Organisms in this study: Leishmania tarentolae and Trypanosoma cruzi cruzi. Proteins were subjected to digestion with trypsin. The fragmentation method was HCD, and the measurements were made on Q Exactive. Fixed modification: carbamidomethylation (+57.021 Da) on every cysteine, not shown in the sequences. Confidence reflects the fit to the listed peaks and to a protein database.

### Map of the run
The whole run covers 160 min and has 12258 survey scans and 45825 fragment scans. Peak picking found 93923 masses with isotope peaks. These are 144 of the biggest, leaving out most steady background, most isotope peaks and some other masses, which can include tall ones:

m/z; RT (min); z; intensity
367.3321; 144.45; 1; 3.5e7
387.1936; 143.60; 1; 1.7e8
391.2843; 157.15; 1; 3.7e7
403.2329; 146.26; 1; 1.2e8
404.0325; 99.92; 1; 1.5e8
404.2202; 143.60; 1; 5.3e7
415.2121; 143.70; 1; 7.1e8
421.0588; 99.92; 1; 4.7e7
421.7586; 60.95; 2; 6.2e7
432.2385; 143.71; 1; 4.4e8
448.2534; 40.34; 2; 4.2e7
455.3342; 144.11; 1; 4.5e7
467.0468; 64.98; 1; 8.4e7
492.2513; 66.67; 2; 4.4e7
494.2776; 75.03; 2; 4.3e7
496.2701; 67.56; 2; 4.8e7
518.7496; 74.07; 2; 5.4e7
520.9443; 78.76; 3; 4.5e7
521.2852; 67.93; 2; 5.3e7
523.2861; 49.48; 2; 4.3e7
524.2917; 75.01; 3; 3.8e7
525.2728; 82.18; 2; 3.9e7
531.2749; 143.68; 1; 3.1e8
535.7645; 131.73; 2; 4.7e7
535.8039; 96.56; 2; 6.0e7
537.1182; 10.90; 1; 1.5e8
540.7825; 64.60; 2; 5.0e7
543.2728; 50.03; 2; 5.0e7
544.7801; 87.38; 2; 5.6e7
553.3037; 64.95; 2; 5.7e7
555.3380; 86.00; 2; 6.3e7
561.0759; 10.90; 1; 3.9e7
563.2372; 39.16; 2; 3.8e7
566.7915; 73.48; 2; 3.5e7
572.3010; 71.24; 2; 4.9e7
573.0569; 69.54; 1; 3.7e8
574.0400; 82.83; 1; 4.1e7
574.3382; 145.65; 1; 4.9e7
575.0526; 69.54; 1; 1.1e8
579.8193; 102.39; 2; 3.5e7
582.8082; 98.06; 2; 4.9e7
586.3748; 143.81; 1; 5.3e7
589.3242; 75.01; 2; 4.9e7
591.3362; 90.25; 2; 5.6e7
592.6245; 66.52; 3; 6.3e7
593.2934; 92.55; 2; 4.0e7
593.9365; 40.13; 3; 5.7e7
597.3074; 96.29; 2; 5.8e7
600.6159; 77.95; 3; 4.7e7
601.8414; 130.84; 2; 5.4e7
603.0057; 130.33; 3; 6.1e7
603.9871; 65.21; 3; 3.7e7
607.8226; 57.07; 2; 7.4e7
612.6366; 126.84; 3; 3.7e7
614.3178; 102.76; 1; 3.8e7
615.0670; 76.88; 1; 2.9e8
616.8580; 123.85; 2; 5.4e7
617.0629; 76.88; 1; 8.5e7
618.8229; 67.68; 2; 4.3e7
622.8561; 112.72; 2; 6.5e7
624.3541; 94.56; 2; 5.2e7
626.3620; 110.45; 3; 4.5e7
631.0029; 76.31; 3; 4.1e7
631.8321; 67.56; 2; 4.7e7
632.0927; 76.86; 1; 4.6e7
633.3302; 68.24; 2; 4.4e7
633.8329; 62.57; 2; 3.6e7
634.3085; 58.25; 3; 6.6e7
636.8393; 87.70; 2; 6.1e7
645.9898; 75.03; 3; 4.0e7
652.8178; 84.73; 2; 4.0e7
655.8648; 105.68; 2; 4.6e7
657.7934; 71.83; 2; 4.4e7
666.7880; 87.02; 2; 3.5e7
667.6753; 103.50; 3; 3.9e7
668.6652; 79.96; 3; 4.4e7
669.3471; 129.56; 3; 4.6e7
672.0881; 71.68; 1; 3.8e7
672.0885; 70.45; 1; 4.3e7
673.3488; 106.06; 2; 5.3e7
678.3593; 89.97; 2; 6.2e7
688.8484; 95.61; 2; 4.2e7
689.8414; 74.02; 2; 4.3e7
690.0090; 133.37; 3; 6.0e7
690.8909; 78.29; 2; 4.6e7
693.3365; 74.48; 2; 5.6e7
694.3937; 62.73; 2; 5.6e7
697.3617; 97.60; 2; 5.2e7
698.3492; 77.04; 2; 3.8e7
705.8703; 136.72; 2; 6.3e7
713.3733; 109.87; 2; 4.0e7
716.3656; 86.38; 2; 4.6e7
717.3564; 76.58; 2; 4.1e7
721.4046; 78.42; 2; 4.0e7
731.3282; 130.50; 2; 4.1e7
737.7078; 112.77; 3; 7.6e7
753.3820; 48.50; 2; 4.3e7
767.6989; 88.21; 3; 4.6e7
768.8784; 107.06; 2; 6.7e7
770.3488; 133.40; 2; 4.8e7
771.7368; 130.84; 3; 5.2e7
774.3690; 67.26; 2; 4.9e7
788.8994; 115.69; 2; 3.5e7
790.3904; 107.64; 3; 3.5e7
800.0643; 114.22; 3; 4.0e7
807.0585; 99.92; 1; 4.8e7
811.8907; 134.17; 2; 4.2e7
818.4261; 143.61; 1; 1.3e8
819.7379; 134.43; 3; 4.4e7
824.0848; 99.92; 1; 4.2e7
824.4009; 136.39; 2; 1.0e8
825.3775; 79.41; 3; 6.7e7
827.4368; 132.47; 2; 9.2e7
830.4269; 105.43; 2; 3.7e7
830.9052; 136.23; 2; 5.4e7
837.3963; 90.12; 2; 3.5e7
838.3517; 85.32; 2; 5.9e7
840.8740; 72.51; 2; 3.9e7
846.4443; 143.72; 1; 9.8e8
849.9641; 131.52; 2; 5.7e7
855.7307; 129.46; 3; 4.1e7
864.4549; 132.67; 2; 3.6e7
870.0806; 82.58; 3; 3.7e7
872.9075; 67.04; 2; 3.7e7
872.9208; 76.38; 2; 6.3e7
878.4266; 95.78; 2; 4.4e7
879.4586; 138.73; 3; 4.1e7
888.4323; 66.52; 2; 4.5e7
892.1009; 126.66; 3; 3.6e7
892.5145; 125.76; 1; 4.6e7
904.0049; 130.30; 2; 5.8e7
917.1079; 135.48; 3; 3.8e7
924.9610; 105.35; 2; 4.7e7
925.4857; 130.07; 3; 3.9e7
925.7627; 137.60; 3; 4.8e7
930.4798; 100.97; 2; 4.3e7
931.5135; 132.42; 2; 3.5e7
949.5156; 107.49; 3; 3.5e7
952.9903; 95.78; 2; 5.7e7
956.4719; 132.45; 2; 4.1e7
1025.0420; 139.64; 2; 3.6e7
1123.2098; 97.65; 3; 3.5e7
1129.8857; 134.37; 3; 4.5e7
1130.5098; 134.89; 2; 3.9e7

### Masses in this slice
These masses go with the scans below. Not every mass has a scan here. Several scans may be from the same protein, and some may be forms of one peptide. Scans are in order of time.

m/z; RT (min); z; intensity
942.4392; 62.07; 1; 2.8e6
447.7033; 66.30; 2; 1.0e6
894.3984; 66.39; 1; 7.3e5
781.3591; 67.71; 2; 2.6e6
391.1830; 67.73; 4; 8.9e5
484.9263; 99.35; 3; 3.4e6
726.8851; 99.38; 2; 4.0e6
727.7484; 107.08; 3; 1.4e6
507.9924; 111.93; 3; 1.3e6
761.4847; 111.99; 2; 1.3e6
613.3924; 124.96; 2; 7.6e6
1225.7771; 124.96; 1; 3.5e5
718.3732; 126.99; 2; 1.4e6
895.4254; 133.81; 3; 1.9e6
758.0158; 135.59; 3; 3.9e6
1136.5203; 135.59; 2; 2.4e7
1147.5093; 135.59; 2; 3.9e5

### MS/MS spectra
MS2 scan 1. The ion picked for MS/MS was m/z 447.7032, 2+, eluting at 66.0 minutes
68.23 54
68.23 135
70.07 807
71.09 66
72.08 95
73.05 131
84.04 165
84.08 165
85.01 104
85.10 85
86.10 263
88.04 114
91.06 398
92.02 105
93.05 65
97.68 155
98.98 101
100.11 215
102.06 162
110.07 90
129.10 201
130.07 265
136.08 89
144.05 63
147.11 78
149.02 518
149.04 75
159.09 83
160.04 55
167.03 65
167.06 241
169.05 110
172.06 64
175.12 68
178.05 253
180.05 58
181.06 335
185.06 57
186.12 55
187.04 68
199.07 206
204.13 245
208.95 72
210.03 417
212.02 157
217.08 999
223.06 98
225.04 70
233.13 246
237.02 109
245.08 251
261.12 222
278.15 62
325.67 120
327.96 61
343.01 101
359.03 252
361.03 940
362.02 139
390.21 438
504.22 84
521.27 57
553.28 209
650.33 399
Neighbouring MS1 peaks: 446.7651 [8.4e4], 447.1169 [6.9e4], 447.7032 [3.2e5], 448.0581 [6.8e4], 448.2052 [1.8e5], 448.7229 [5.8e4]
Marked peaks:
147.11	y1 +K
204.13	y2 +G
390.21	y3 +W
553.28	y4 +Y
650.33	y5 +P
325.67	y5²⁺
245.08	b2 +DE
129.10	y1-H2O
186.12	y2-H2O
88.04	a1
217.08	a2
504.22	internal-PYWG
70.07	P immonium
84.04	E-H2O immonium
84.08	K-NH3 immonium
102.06	E immonium
136.08	Y immonium
159.09	W immonium
Candidates:
#1 DEPYWGK, probability 99%

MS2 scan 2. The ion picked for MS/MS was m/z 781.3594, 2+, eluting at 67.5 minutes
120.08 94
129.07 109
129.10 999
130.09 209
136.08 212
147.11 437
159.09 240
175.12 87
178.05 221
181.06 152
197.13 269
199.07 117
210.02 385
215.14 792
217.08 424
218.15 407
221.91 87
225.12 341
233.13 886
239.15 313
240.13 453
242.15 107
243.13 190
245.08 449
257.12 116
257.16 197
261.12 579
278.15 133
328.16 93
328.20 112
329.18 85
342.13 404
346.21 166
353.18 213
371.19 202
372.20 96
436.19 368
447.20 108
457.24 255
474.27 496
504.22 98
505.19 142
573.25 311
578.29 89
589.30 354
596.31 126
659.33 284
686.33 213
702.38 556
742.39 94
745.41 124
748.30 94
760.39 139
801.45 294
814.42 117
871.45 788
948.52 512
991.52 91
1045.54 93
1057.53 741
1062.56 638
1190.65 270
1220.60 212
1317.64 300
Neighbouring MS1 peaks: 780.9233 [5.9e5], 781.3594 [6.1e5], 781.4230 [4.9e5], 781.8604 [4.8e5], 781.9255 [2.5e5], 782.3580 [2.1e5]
Relative to scan 1, the neutral mass is about 667.31 Da heavier. Recurring here: scan 1's b2 and y1. Moved by the same mass, divided by the ion's charge: scan 1's y2 to 871.45 (y7 here), y3 to 1057.53 (y8 here), y4 to 1220.60 (y9 here), y5 to 1317.64 (y10 here), y5²⁺ to 659.33 (y10²⁺ here).
Marked peaks:
147.11	y1 +K
436.19	y3 +CE
573.25	y4 +H
686.33	y5 +L
814.42	y6 +K
871.45	y7 +G
1057.53	y8 +W
1220.60	y9 +Y
1317.64	y10 +P
659.33	y10²⁺
245.08	b2 +DE
342.13	b3 +P
505.19	b4 +Y
748.30	b6 +WG
129.10	y1-H2O
130.09	y1-NH3
217.08	a2
372.20	internal-WGK
447.20	internal-PYW
504.22	internal-PYWG
136.08	Y immonium
159.09	W immonium
Candidates:
#1 DEPYWGKLHCEK, probability 99%

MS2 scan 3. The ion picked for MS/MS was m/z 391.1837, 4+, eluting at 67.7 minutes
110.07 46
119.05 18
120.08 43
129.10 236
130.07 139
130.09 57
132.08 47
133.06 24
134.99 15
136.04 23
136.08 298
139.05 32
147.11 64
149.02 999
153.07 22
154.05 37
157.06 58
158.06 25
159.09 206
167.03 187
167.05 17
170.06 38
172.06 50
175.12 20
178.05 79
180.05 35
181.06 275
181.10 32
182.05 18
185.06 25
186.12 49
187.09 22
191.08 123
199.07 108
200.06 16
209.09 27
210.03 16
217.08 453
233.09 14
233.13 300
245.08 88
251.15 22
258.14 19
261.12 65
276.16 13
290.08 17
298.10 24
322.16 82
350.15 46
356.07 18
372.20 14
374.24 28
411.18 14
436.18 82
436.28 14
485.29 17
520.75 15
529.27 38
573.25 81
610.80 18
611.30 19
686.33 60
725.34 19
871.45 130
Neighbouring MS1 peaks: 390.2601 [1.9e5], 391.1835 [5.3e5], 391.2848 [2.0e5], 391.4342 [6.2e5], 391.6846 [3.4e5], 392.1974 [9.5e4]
Same neutral mass as scan 2, in a different charge state and at about the same time. Recurring here: scan 2's b2, y1, y3, y4, y5 and y7.
Marked peaks:
147.11	y1 +K
276.16	y2 +E
436.18	y3 +C
573.25	y4 +H
686.33	y5 +L
871.45	y7 +GK
529.27	y8²⁺ +W
610.80	y9²⁺ +Y
245.08	b2 +DE
129.10	y1-H2O
130.09	y1-NH3
258.14	y2-H2O
520.75	y8-NH3²⁺
217.08	a2
372.20	internal-WGK
411.18	internal-LHC
485.29	internal-WGKL
110.07	H immonium
136.08	Y immonium
159.09	W immonium
611.30	y9²⁺ iso1
Candidates:
#1 DEPYWGKLHCEK, probability 99%

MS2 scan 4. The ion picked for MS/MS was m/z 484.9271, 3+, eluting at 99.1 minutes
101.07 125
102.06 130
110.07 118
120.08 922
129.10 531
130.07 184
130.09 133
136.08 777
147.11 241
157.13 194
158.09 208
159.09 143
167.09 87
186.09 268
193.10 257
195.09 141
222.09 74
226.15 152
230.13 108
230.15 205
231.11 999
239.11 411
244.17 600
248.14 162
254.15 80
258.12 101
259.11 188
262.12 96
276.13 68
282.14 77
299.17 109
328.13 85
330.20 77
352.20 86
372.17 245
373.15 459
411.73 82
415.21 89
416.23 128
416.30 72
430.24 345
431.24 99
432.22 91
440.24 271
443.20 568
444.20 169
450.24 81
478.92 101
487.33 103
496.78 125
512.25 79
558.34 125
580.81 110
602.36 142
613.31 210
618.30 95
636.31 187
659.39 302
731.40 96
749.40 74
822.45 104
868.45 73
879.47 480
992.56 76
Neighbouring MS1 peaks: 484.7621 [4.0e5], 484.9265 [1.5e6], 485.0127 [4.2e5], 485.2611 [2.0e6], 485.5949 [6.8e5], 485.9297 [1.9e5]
Marked peaks:
147.11	y1 +K
244.17	y2 +P
430.24	y3 +W
558.34	y4 +K
659.39	y5 +T
330.20	y5²⁺
822.45	y6 +Y
411.73	y6²⁺
879.47	y7 +G
440.24	y7²⁺
992.56	y8 +L
496.78	y8²⁺
276.13	b2 +QF
129.10	y1-H2O
130.09	y1-NH3
226.15	y2-H2O
580.81	y10-NH3²⁺
258.12	b2-H2O
259.11	b2-NH3
372.17	b3-H2O
373.15	b3-NH3
443.20	b4-H2O
613.31	b6-H2O
101.07	a1
248.14	a2
478.92	parent-H2O³⁺
158.09	internal-NA-CO
186.09	internal-NA
230.15	internal-TK
262.12	internal-FN
299.17	internal-NAL
416.23	internal-TKW
450.24	internal-GYTK
120.08	F immonium
136.08	Y immonium
159.09	W immonium
Candidates:
#1 QFNALGYTKWPK, probability 99%
Another precursor seems to contribute: THLSGPLRDEVEDALRK [z=4] - b2 239.11, b3 352.20, y3 416.30, y4 487.33, y5 602.36, y6 731.40

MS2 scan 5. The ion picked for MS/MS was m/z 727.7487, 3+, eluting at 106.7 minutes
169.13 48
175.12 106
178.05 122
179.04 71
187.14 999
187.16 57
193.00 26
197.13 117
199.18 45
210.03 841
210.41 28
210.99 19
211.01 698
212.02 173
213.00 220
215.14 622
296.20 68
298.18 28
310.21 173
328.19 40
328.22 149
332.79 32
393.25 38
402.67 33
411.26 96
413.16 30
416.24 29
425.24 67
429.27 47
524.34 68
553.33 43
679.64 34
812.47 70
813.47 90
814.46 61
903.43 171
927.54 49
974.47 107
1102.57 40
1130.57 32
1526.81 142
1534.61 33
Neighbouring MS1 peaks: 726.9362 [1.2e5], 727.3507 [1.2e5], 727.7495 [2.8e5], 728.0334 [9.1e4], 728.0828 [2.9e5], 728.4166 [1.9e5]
Marked peaks:
175.12	y1 +R
903.43	y7
974.47	y8 +A
1102.57	y9 +K
1526.81	y13
215.14	b2 +TI
328.22	b3 +I
429.27	b4 +T
197.13	b2-H2O
310.21	b3-H2O
411.26	b4-H2O
524.34	b5-H2O
187.14	a2
296.20	internal-PVV
328.19	internal-VVE
425.24	internal-PVVE
553.33	internal-PVVEK
Candidates:
#1 TIITLLPVVEKAPKENMER, probability 90%

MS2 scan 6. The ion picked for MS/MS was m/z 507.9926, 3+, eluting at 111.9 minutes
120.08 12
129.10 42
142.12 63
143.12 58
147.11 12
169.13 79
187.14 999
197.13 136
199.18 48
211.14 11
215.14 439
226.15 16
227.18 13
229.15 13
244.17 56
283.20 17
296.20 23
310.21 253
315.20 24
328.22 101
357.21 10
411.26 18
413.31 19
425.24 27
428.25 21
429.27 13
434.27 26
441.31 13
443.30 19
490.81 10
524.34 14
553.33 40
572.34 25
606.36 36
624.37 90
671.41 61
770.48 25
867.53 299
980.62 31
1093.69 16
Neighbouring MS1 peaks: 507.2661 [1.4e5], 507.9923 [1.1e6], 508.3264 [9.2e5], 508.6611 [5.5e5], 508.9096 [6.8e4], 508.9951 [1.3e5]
Compared with scan 5, this peptide measures about 659.27 Da lighter. Recurring here: scan 5's b2, b3 and b4. Shifted by that mass: scan 5's y7 to 244.17 (y2 here), y8 to 315.20 (y3 here), y9 to 443.30 (y4 here), y13 to 867.53 (y8 here).
Marked peaks:
147.11	y1 +K
244.17	y2 +P
315.20	y3 +A
443.30	y4 +K
572.34	y5 +E
671.41	y6 +V
770.48	y7 +V
867.53	y8 +P
434.27	y8²⁺
980.62	y9 +L
490.81	y9²⁺
1093.69	y10 +L
215.14	b2 +TI
328.22	b3 +I
429.27	b4 +T
129.10	y1-H2O
226.15	y2-H2O
197.13	b2-H2O
310.21	b3-H2O
411.26	b4-H2O
524.34	b5-H2O
187.14	a2
199.18	internal-II-CO
211.14	internal-LP
227.18	internal-II
296.20	internal-PVV
357.21	internal-VEK
428.25	internal-VEKA
441.31	internal-IITL
553.33	internal-PVVEK
624.37	internal-PVVEKA
Candidates:
#1 TIITLLPVVEKAPK, probability 99%

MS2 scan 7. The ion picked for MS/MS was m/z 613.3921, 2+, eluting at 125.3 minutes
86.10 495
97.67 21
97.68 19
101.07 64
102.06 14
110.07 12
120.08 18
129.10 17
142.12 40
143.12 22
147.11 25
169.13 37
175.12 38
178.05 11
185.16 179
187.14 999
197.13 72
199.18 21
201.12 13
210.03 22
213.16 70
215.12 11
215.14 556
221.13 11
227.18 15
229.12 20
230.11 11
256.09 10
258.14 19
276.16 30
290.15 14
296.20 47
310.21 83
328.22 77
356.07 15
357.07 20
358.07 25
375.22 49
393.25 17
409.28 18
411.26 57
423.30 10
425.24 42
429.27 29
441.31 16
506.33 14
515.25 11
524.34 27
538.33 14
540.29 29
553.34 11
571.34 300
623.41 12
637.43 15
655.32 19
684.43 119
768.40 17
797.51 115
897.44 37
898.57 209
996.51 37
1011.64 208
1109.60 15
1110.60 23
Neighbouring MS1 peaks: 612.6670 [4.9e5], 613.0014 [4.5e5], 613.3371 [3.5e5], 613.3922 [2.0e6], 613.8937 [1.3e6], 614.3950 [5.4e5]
Relative to scan 6, this peptide measures about 296.19 Da lighter. The peaks in common include that scan's b2, b3, b4 and y1. Shifted by that mass: that scan's y5 to 276.16 (y2 here), y6 to 375.22 (y3 here), y8 to 571.34 (y5 here), y9 to 684.43 (y6 here), y10 to 797.51 (y7 here).
Marked peaks:
147.11	y1 +K
276.16	y2 +E
375.22	y3 +V
571.34	y5 +PV
684.43	y6 +L
797.51	y7 +L
898.57	y8 +T
1011.64	y9 +I
215.14	b2 +TI
328.22	b3 +I
429.27	b4 +T
129.10	y1-H2O
258.14	y2-H2O
197.13	b2-H2O
310.21	b3-H2O
411.26	b4-H2O
524.34	b5-H2O
637.43	b6-H2O
187.14	a2
199.18	internal-II-CO
201.12	internal-VE-CO
227.18	internal-II
229.12	internal-VE
296.20	internal-PVV
409.28	internal-LPVV
423.30	internal-LLPV
425.24	internal-PVVE
441.31	internal-IITL
86.10	L/I immonium
102.06	E immonium
Candidates:
#1 TIITLLPVVEK, probability 99%
Another precursor seems to contribute: LVLDGTQLVELDHIDR [z=3] - y1 175.12, b2 213.16, y2 290.15, y4 540.29, y5 655.32, y6 768.40, y7 897.44, y8 996.51, y9 1109.60

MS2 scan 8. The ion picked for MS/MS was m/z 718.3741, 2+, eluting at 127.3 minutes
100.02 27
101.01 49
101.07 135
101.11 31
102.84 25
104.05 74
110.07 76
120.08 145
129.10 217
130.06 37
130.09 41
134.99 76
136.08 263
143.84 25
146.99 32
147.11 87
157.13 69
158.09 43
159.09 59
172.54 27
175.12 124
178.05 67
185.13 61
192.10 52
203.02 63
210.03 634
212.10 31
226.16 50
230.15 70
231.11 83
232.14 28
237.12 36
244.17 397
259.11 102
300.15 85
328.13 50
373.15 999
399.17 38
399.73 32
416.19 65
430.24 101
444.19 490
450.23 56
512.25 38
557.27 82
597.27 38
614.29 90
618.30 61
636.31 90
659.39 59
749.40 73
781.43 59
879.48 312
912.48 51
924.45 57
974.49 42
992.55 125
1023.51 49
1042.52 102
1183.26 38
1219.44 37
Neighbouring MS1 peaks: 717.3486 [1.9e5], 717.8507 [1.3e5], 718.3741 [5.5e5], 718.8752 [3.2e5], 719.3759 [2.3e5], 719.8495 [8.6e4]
Relative to scan 4, the neutral mass is about 17.03 Da lighter. Shared peaks include that scan's y1, y2, y3, y5, y7 and y8. Moved by the same mass: scan 4's b2 to 259.11.
Marked peaks:
147.11	y1 +K
244.17	y2 +P
430.24	y3 +W
659.39	y5 +TK
879.48	y7 +GY
992.55	y8 +L
259.11	b2 +[Gln->pyro-Glu]-QF
373.15	b3 +N
444.19	b4 +A
557.27	b5 +L
614.29	b6 +G
129.10	y1-H2O
130.09	y1-NH3
226.16	y2-H2O
597.27	b6-NH3
636.31	b11-H2O²⁺
231.11	a2
416.19	a4
157.13	internal-AL-CO
185.13	internal-AL
230.15	internal-TK
450.23	internal-GYTK
101.07	Q immonium
101.11	K immonium
120.08	F immonium
136.08	Y immonium
159.09	W immonium
Candidates:
#1 [Gln->pyro-Glu]-QFNALGYTKWPK, probability 99%

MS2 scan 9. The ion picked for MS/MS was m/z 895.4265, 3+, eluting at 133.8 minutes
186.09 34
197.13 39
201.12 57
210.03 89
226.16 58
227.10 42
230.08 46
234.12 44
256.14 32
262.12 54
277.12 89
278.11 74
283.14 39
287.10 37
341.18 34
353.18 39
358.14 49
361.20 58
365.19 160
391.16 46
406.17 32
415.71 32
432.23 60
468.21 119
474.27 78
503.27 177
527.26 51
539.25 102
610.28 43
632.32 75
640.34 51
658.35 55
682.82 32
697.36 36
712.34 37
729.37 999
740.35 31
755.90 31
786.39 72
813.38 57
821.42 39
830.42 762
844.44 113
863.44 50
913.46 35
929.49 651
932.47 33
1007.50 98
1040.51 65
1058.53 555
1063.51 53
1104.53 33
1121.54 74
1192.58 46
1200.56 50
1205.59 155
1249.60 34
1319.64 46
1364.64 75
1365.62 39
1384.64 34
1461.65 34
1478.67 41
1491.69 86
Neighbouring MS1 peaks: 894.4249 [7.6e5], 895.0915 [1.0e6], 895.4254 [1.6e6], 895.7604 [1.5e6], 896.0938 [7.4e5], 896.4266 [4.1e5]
Marked peaks:
361.20	y2 +WR
432.23	y3 +A
503.27	y4 +A
632.32	y5 +E
729.37	y6 +P
365.19	y6²⁺
830.42	y7 +T
415.71	y7²⁺
929.49	y8 +V
1058.53	y9 +E
1205.59	y10 +F
1319.64	y11 +N
1491.69	y13 +GD
1200.56	y21²⁺
527.26	b4
640.34	b5 +I
697.36	b6 +G
844.44	b7 +F
1007.50	b8 +Y
1121.54	b9 +N
1192.58	b10 +A
1249.60	b11 +G
682.82	b12²⁺ +D
1478.67	b13 +N
813.38	b14²⁺ +F
712.34	y6-NH3
1040.51	y9-H2O
1104.53	b9-NH3
1461.65	b13-NH3
256.14	a2
186.09	internal-NA
201.12	internal-VT
226.16	internal-PK
227.10	internal-PE
230.08	internal-DN
234.12	internal-NF-CO
262.12	internal-NF
277.12	internal-FE
278.11	internal-YN
287.10	internal-GDN
341.18	internal-PKD
358.14	internal-NAGD
391.16	internal-NFE
406.17	internal-YNAG
658.35	internal-PKDIGF
Candidates:
#1 WPKDIGFYNAGDNFEVTPEAAWR at M+1, probability 99%

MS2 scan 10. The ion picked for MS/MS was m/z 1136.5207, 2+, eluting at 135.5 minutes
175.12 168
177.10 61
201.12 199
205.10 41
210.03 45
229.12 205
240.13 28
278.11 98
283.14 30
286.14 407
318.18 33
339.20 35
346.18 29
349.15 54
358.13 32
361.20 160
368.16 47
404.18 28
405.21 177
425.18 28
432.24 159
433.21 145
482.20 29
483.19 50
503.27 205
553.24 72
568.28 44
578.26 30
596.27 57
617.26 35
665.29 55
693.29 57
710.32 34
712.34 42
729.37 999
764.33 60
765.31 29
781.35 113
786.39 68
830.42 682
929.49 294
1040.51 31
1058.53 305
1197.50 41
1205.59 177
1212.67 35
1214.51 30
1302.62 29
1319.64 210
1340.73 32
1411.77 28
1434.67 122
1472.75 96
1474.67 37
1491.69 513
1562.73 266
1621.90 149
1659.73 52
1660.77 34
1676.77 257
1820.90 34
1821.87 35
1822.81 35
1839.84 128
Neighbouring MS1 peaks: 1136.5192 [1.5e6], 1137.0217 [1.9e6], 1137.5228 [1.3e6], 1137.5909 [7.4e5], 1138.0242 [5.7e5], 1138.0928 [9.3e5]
Marked peaks:
175.12	y1 +R
361.20	y2 +W
432.24	y3 +A
503.27	y4 +A
729.37	y6 +PE
830.42	y7 +T
929.49	y8 +V
1058.53	y9 +E
1205.59	y10 +F
1319.64	y11 +N
1434.67	y12 +D
1491.69	y13 +G
1562.73	y14 +A
1676.77	y15 +N
1839.84	y16 +Y
229.12	b2 +DI
286.14	b3 +G
433.21	b4 +F
596.27	b5 +Y
710.32	b6 +N
781.35	b7 +A
1214.51	b11
712.34	y6-NH3
1040.51	y9-H2O
1302.62	y11-NH3
1474.67	y13-NH3
1659.73	y15-NH3
578.26	b5-H2O
693.29	b6-NH3
764.33	b7-NH3
201.12	a2
405.21	a4
568.28	a5
177.10	internal-GF-CO
205.10	internal-GF
278.11	internal-YN
318.18	internal-IGF
349.15	internal-YNA
358.13	internal-NAGD
368.16	internal-GFY
425.18	internal-FYN
482.20	internal-GFYN
Candidates:
#1 DIGFYNAGDNFEVTPEAAWR, probability 99%

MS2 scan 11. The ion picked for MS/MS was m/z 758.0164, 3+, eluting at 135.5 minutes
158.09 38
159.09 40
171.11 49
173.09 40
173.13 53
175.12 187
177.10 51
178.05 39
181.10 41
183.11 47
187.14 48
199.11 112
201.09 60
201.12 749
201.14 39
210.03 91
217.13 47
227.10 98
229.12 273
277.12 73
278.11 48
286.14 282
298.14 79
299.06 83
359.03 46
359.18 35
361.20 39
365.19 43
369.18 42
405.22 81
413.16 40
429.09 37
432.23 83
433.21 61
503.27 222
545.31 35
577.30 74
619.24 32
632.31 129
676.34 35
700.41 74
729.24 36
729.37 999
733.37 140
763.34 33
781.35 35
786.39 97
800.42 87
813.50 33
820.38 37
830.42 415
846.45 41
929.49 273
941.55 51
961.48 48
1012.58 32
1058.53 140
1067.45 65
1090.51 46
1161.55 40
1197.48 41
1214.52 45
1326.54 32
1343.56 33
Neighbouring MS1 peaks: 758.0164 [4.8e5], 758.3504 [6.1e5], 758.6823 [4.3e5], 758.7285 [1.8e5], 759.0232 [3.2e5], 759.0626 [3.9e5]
The same neutral mass as scan 10, at another charge and at about the same time. Recurring here: scan 10's y1, y2, y3, y4, y6, y7, y8 and y9.
Marked peaks:
175.12	y1 +R
361.20	y2 +W
432.23	y3 +A
503.27	y4 +A
632.31	y5 +E
729.37	y6 +P
365.19	y6²⁺
830.42	y7 +T
929.49	y8 +V
1058.53	y9 +E
229.12	b2 +DI
286.14	b3 +G
433.21	b4 +F
781.35	b7 +YNA
1067.45	b10 +GDN
1214.52	b11 +F
1343.56	b12 +E
158.09	y1-NH3
763.34	b7-H2O
1197.48	b11-NH3
1326.54	b12-NH3
201.12	a2
405.22	a4
171.11	internal-IG
173.09	internal-EA-CO
181.10	internal-TP-H2O
199.11	internal-TP
201.09	internal-EA
227.10	internal-PE
277.12	internal-FE
278.11	internal-YN
298.14	internal-PEA
369.18	internal-PEAA
159.09	W immonium
Candidates:
#1 DIGFYNAGDNFEVTPEAAWR, probability 99%

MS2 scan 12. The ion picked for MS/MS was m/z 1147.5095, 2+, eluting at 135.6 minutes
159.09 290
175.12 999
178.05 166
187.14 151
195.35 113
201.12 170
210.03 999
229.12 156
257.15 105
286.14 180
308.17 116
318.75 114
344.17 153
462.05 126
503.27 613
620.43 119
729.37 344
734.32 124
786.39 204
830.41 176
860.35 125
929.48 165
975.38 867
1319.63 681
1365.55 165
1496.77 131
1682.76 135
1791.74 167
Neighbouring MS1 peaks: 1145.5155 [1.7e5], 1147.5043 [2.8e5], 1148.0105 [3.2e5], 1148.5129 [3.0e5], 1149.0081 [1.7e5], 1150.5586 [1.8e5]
Marked peaks:
175.12	y1 +R
503.27	y4 +AAW
729.37	y6 +PE
830.41	y7 +T
929.48	y8 +V
1319.63	y11 +NFE
229.12	b2 +DI
286.14	b3 +G
975.38	b9
1791.74	b16
344.17	y2-NH3
201.12	a2
159.09	W immonium
Candidates:
#1 DIGFYNAGDNFEVTPEAAWR + a sodium ion in place of a proton (+21.982 Da) (site open), probability 40%

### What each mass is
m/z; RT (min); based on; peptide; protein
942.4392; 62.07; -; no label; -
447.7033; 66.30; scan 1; DEPYWGK; Mitochondrial RNA binding complex 1 subunit (A0A640KLW5)
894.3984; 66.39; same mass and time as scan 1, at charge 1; DEPYWGK; Mitochondrial RNA binding complex 1 subunit (A0A640KLW5)
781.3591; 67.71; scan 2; DEPYWGKLHCEK; Mitochondrial RNA binding complex 1 subunit (A0A640KLW5)
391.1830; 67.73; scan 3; DEPYWGKLHCEK; Mitochondrial RNA binding complex 1 subunit (A0A640KLW5)
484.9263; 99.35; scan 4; QFNALGYTKWPK; Mitochondrial RNA binding complex 1 subunit (A0A640KLW5)
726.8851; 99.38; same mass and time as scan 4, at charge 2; QFNALGYTKWPK; Mitochondrial RNA binding complex 1 subunit (A0A640KLW5)
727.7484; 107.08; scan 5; TIITLLPVVEKAPKENMER; Mitochondrial RNA binding complex 1 subunit (A0A640KLW5)
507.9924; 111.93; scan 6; TIITLLPVVEKAPK; Mitochondrial RNA binding complex 1 subunit (A0A640KLW5)
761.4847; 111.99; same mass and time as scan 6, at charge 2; TIITLLPVVEKAPK; Mitochondrial RNA binding complex 1 subunit (A0A640KLW5)
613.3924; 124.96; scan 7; TIITLLPVVEK; Mitochondrial RNA binding complex 1 subunit (A0A640KLW5)
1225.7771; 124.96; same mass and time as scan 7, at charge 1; TIITLLPVVEK; Mitochondrial RNA binding complex 1 subunit (A0A640KLW5)
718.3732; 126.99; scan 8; [Gln->pyro-Glu]-QFNALGYTKWPK; Mitochondrial RNA binding complex 1 subunit (A0A640KLW5)
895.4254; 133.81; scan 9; WPKDIGFYNAGDNFEVTPEAAWR at M+1; Mitochondrial RNA binding complex 1 subunit (A0A640KLW5)
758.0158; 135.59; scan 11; DIGFYNAGDNFEVTPEAAWR; Mitochondrial RNA binding complex 1 subunit (A0A640KLW5)
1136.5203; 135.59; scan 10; DIGFYNAGDNFEVTPEAAWR; Mitochondrial RNA binding complex 1 subunit (A0A640KLW5)
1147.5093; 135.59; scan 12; DIGFYNAGDNFEVTPEAAWR with a sodium ion in place of a proton (+21.982 Da); the site is not settled (only a guess); Mitochondrial RNA binding complex 1 subunit (A0A640KLW5), if the peptide is right

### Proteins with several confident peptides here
- Scans 1, 2, 3, 4, 5, 6, 7, 8, 9, 10 and 11: 8 peptides of Mitochondrial RNA binding complex 1 subunit (LtaPh_2119400, A0A640KLW5). These scans cover residues 60-91 and 98-128 of its 340 residues. Scan 12 may belong here too.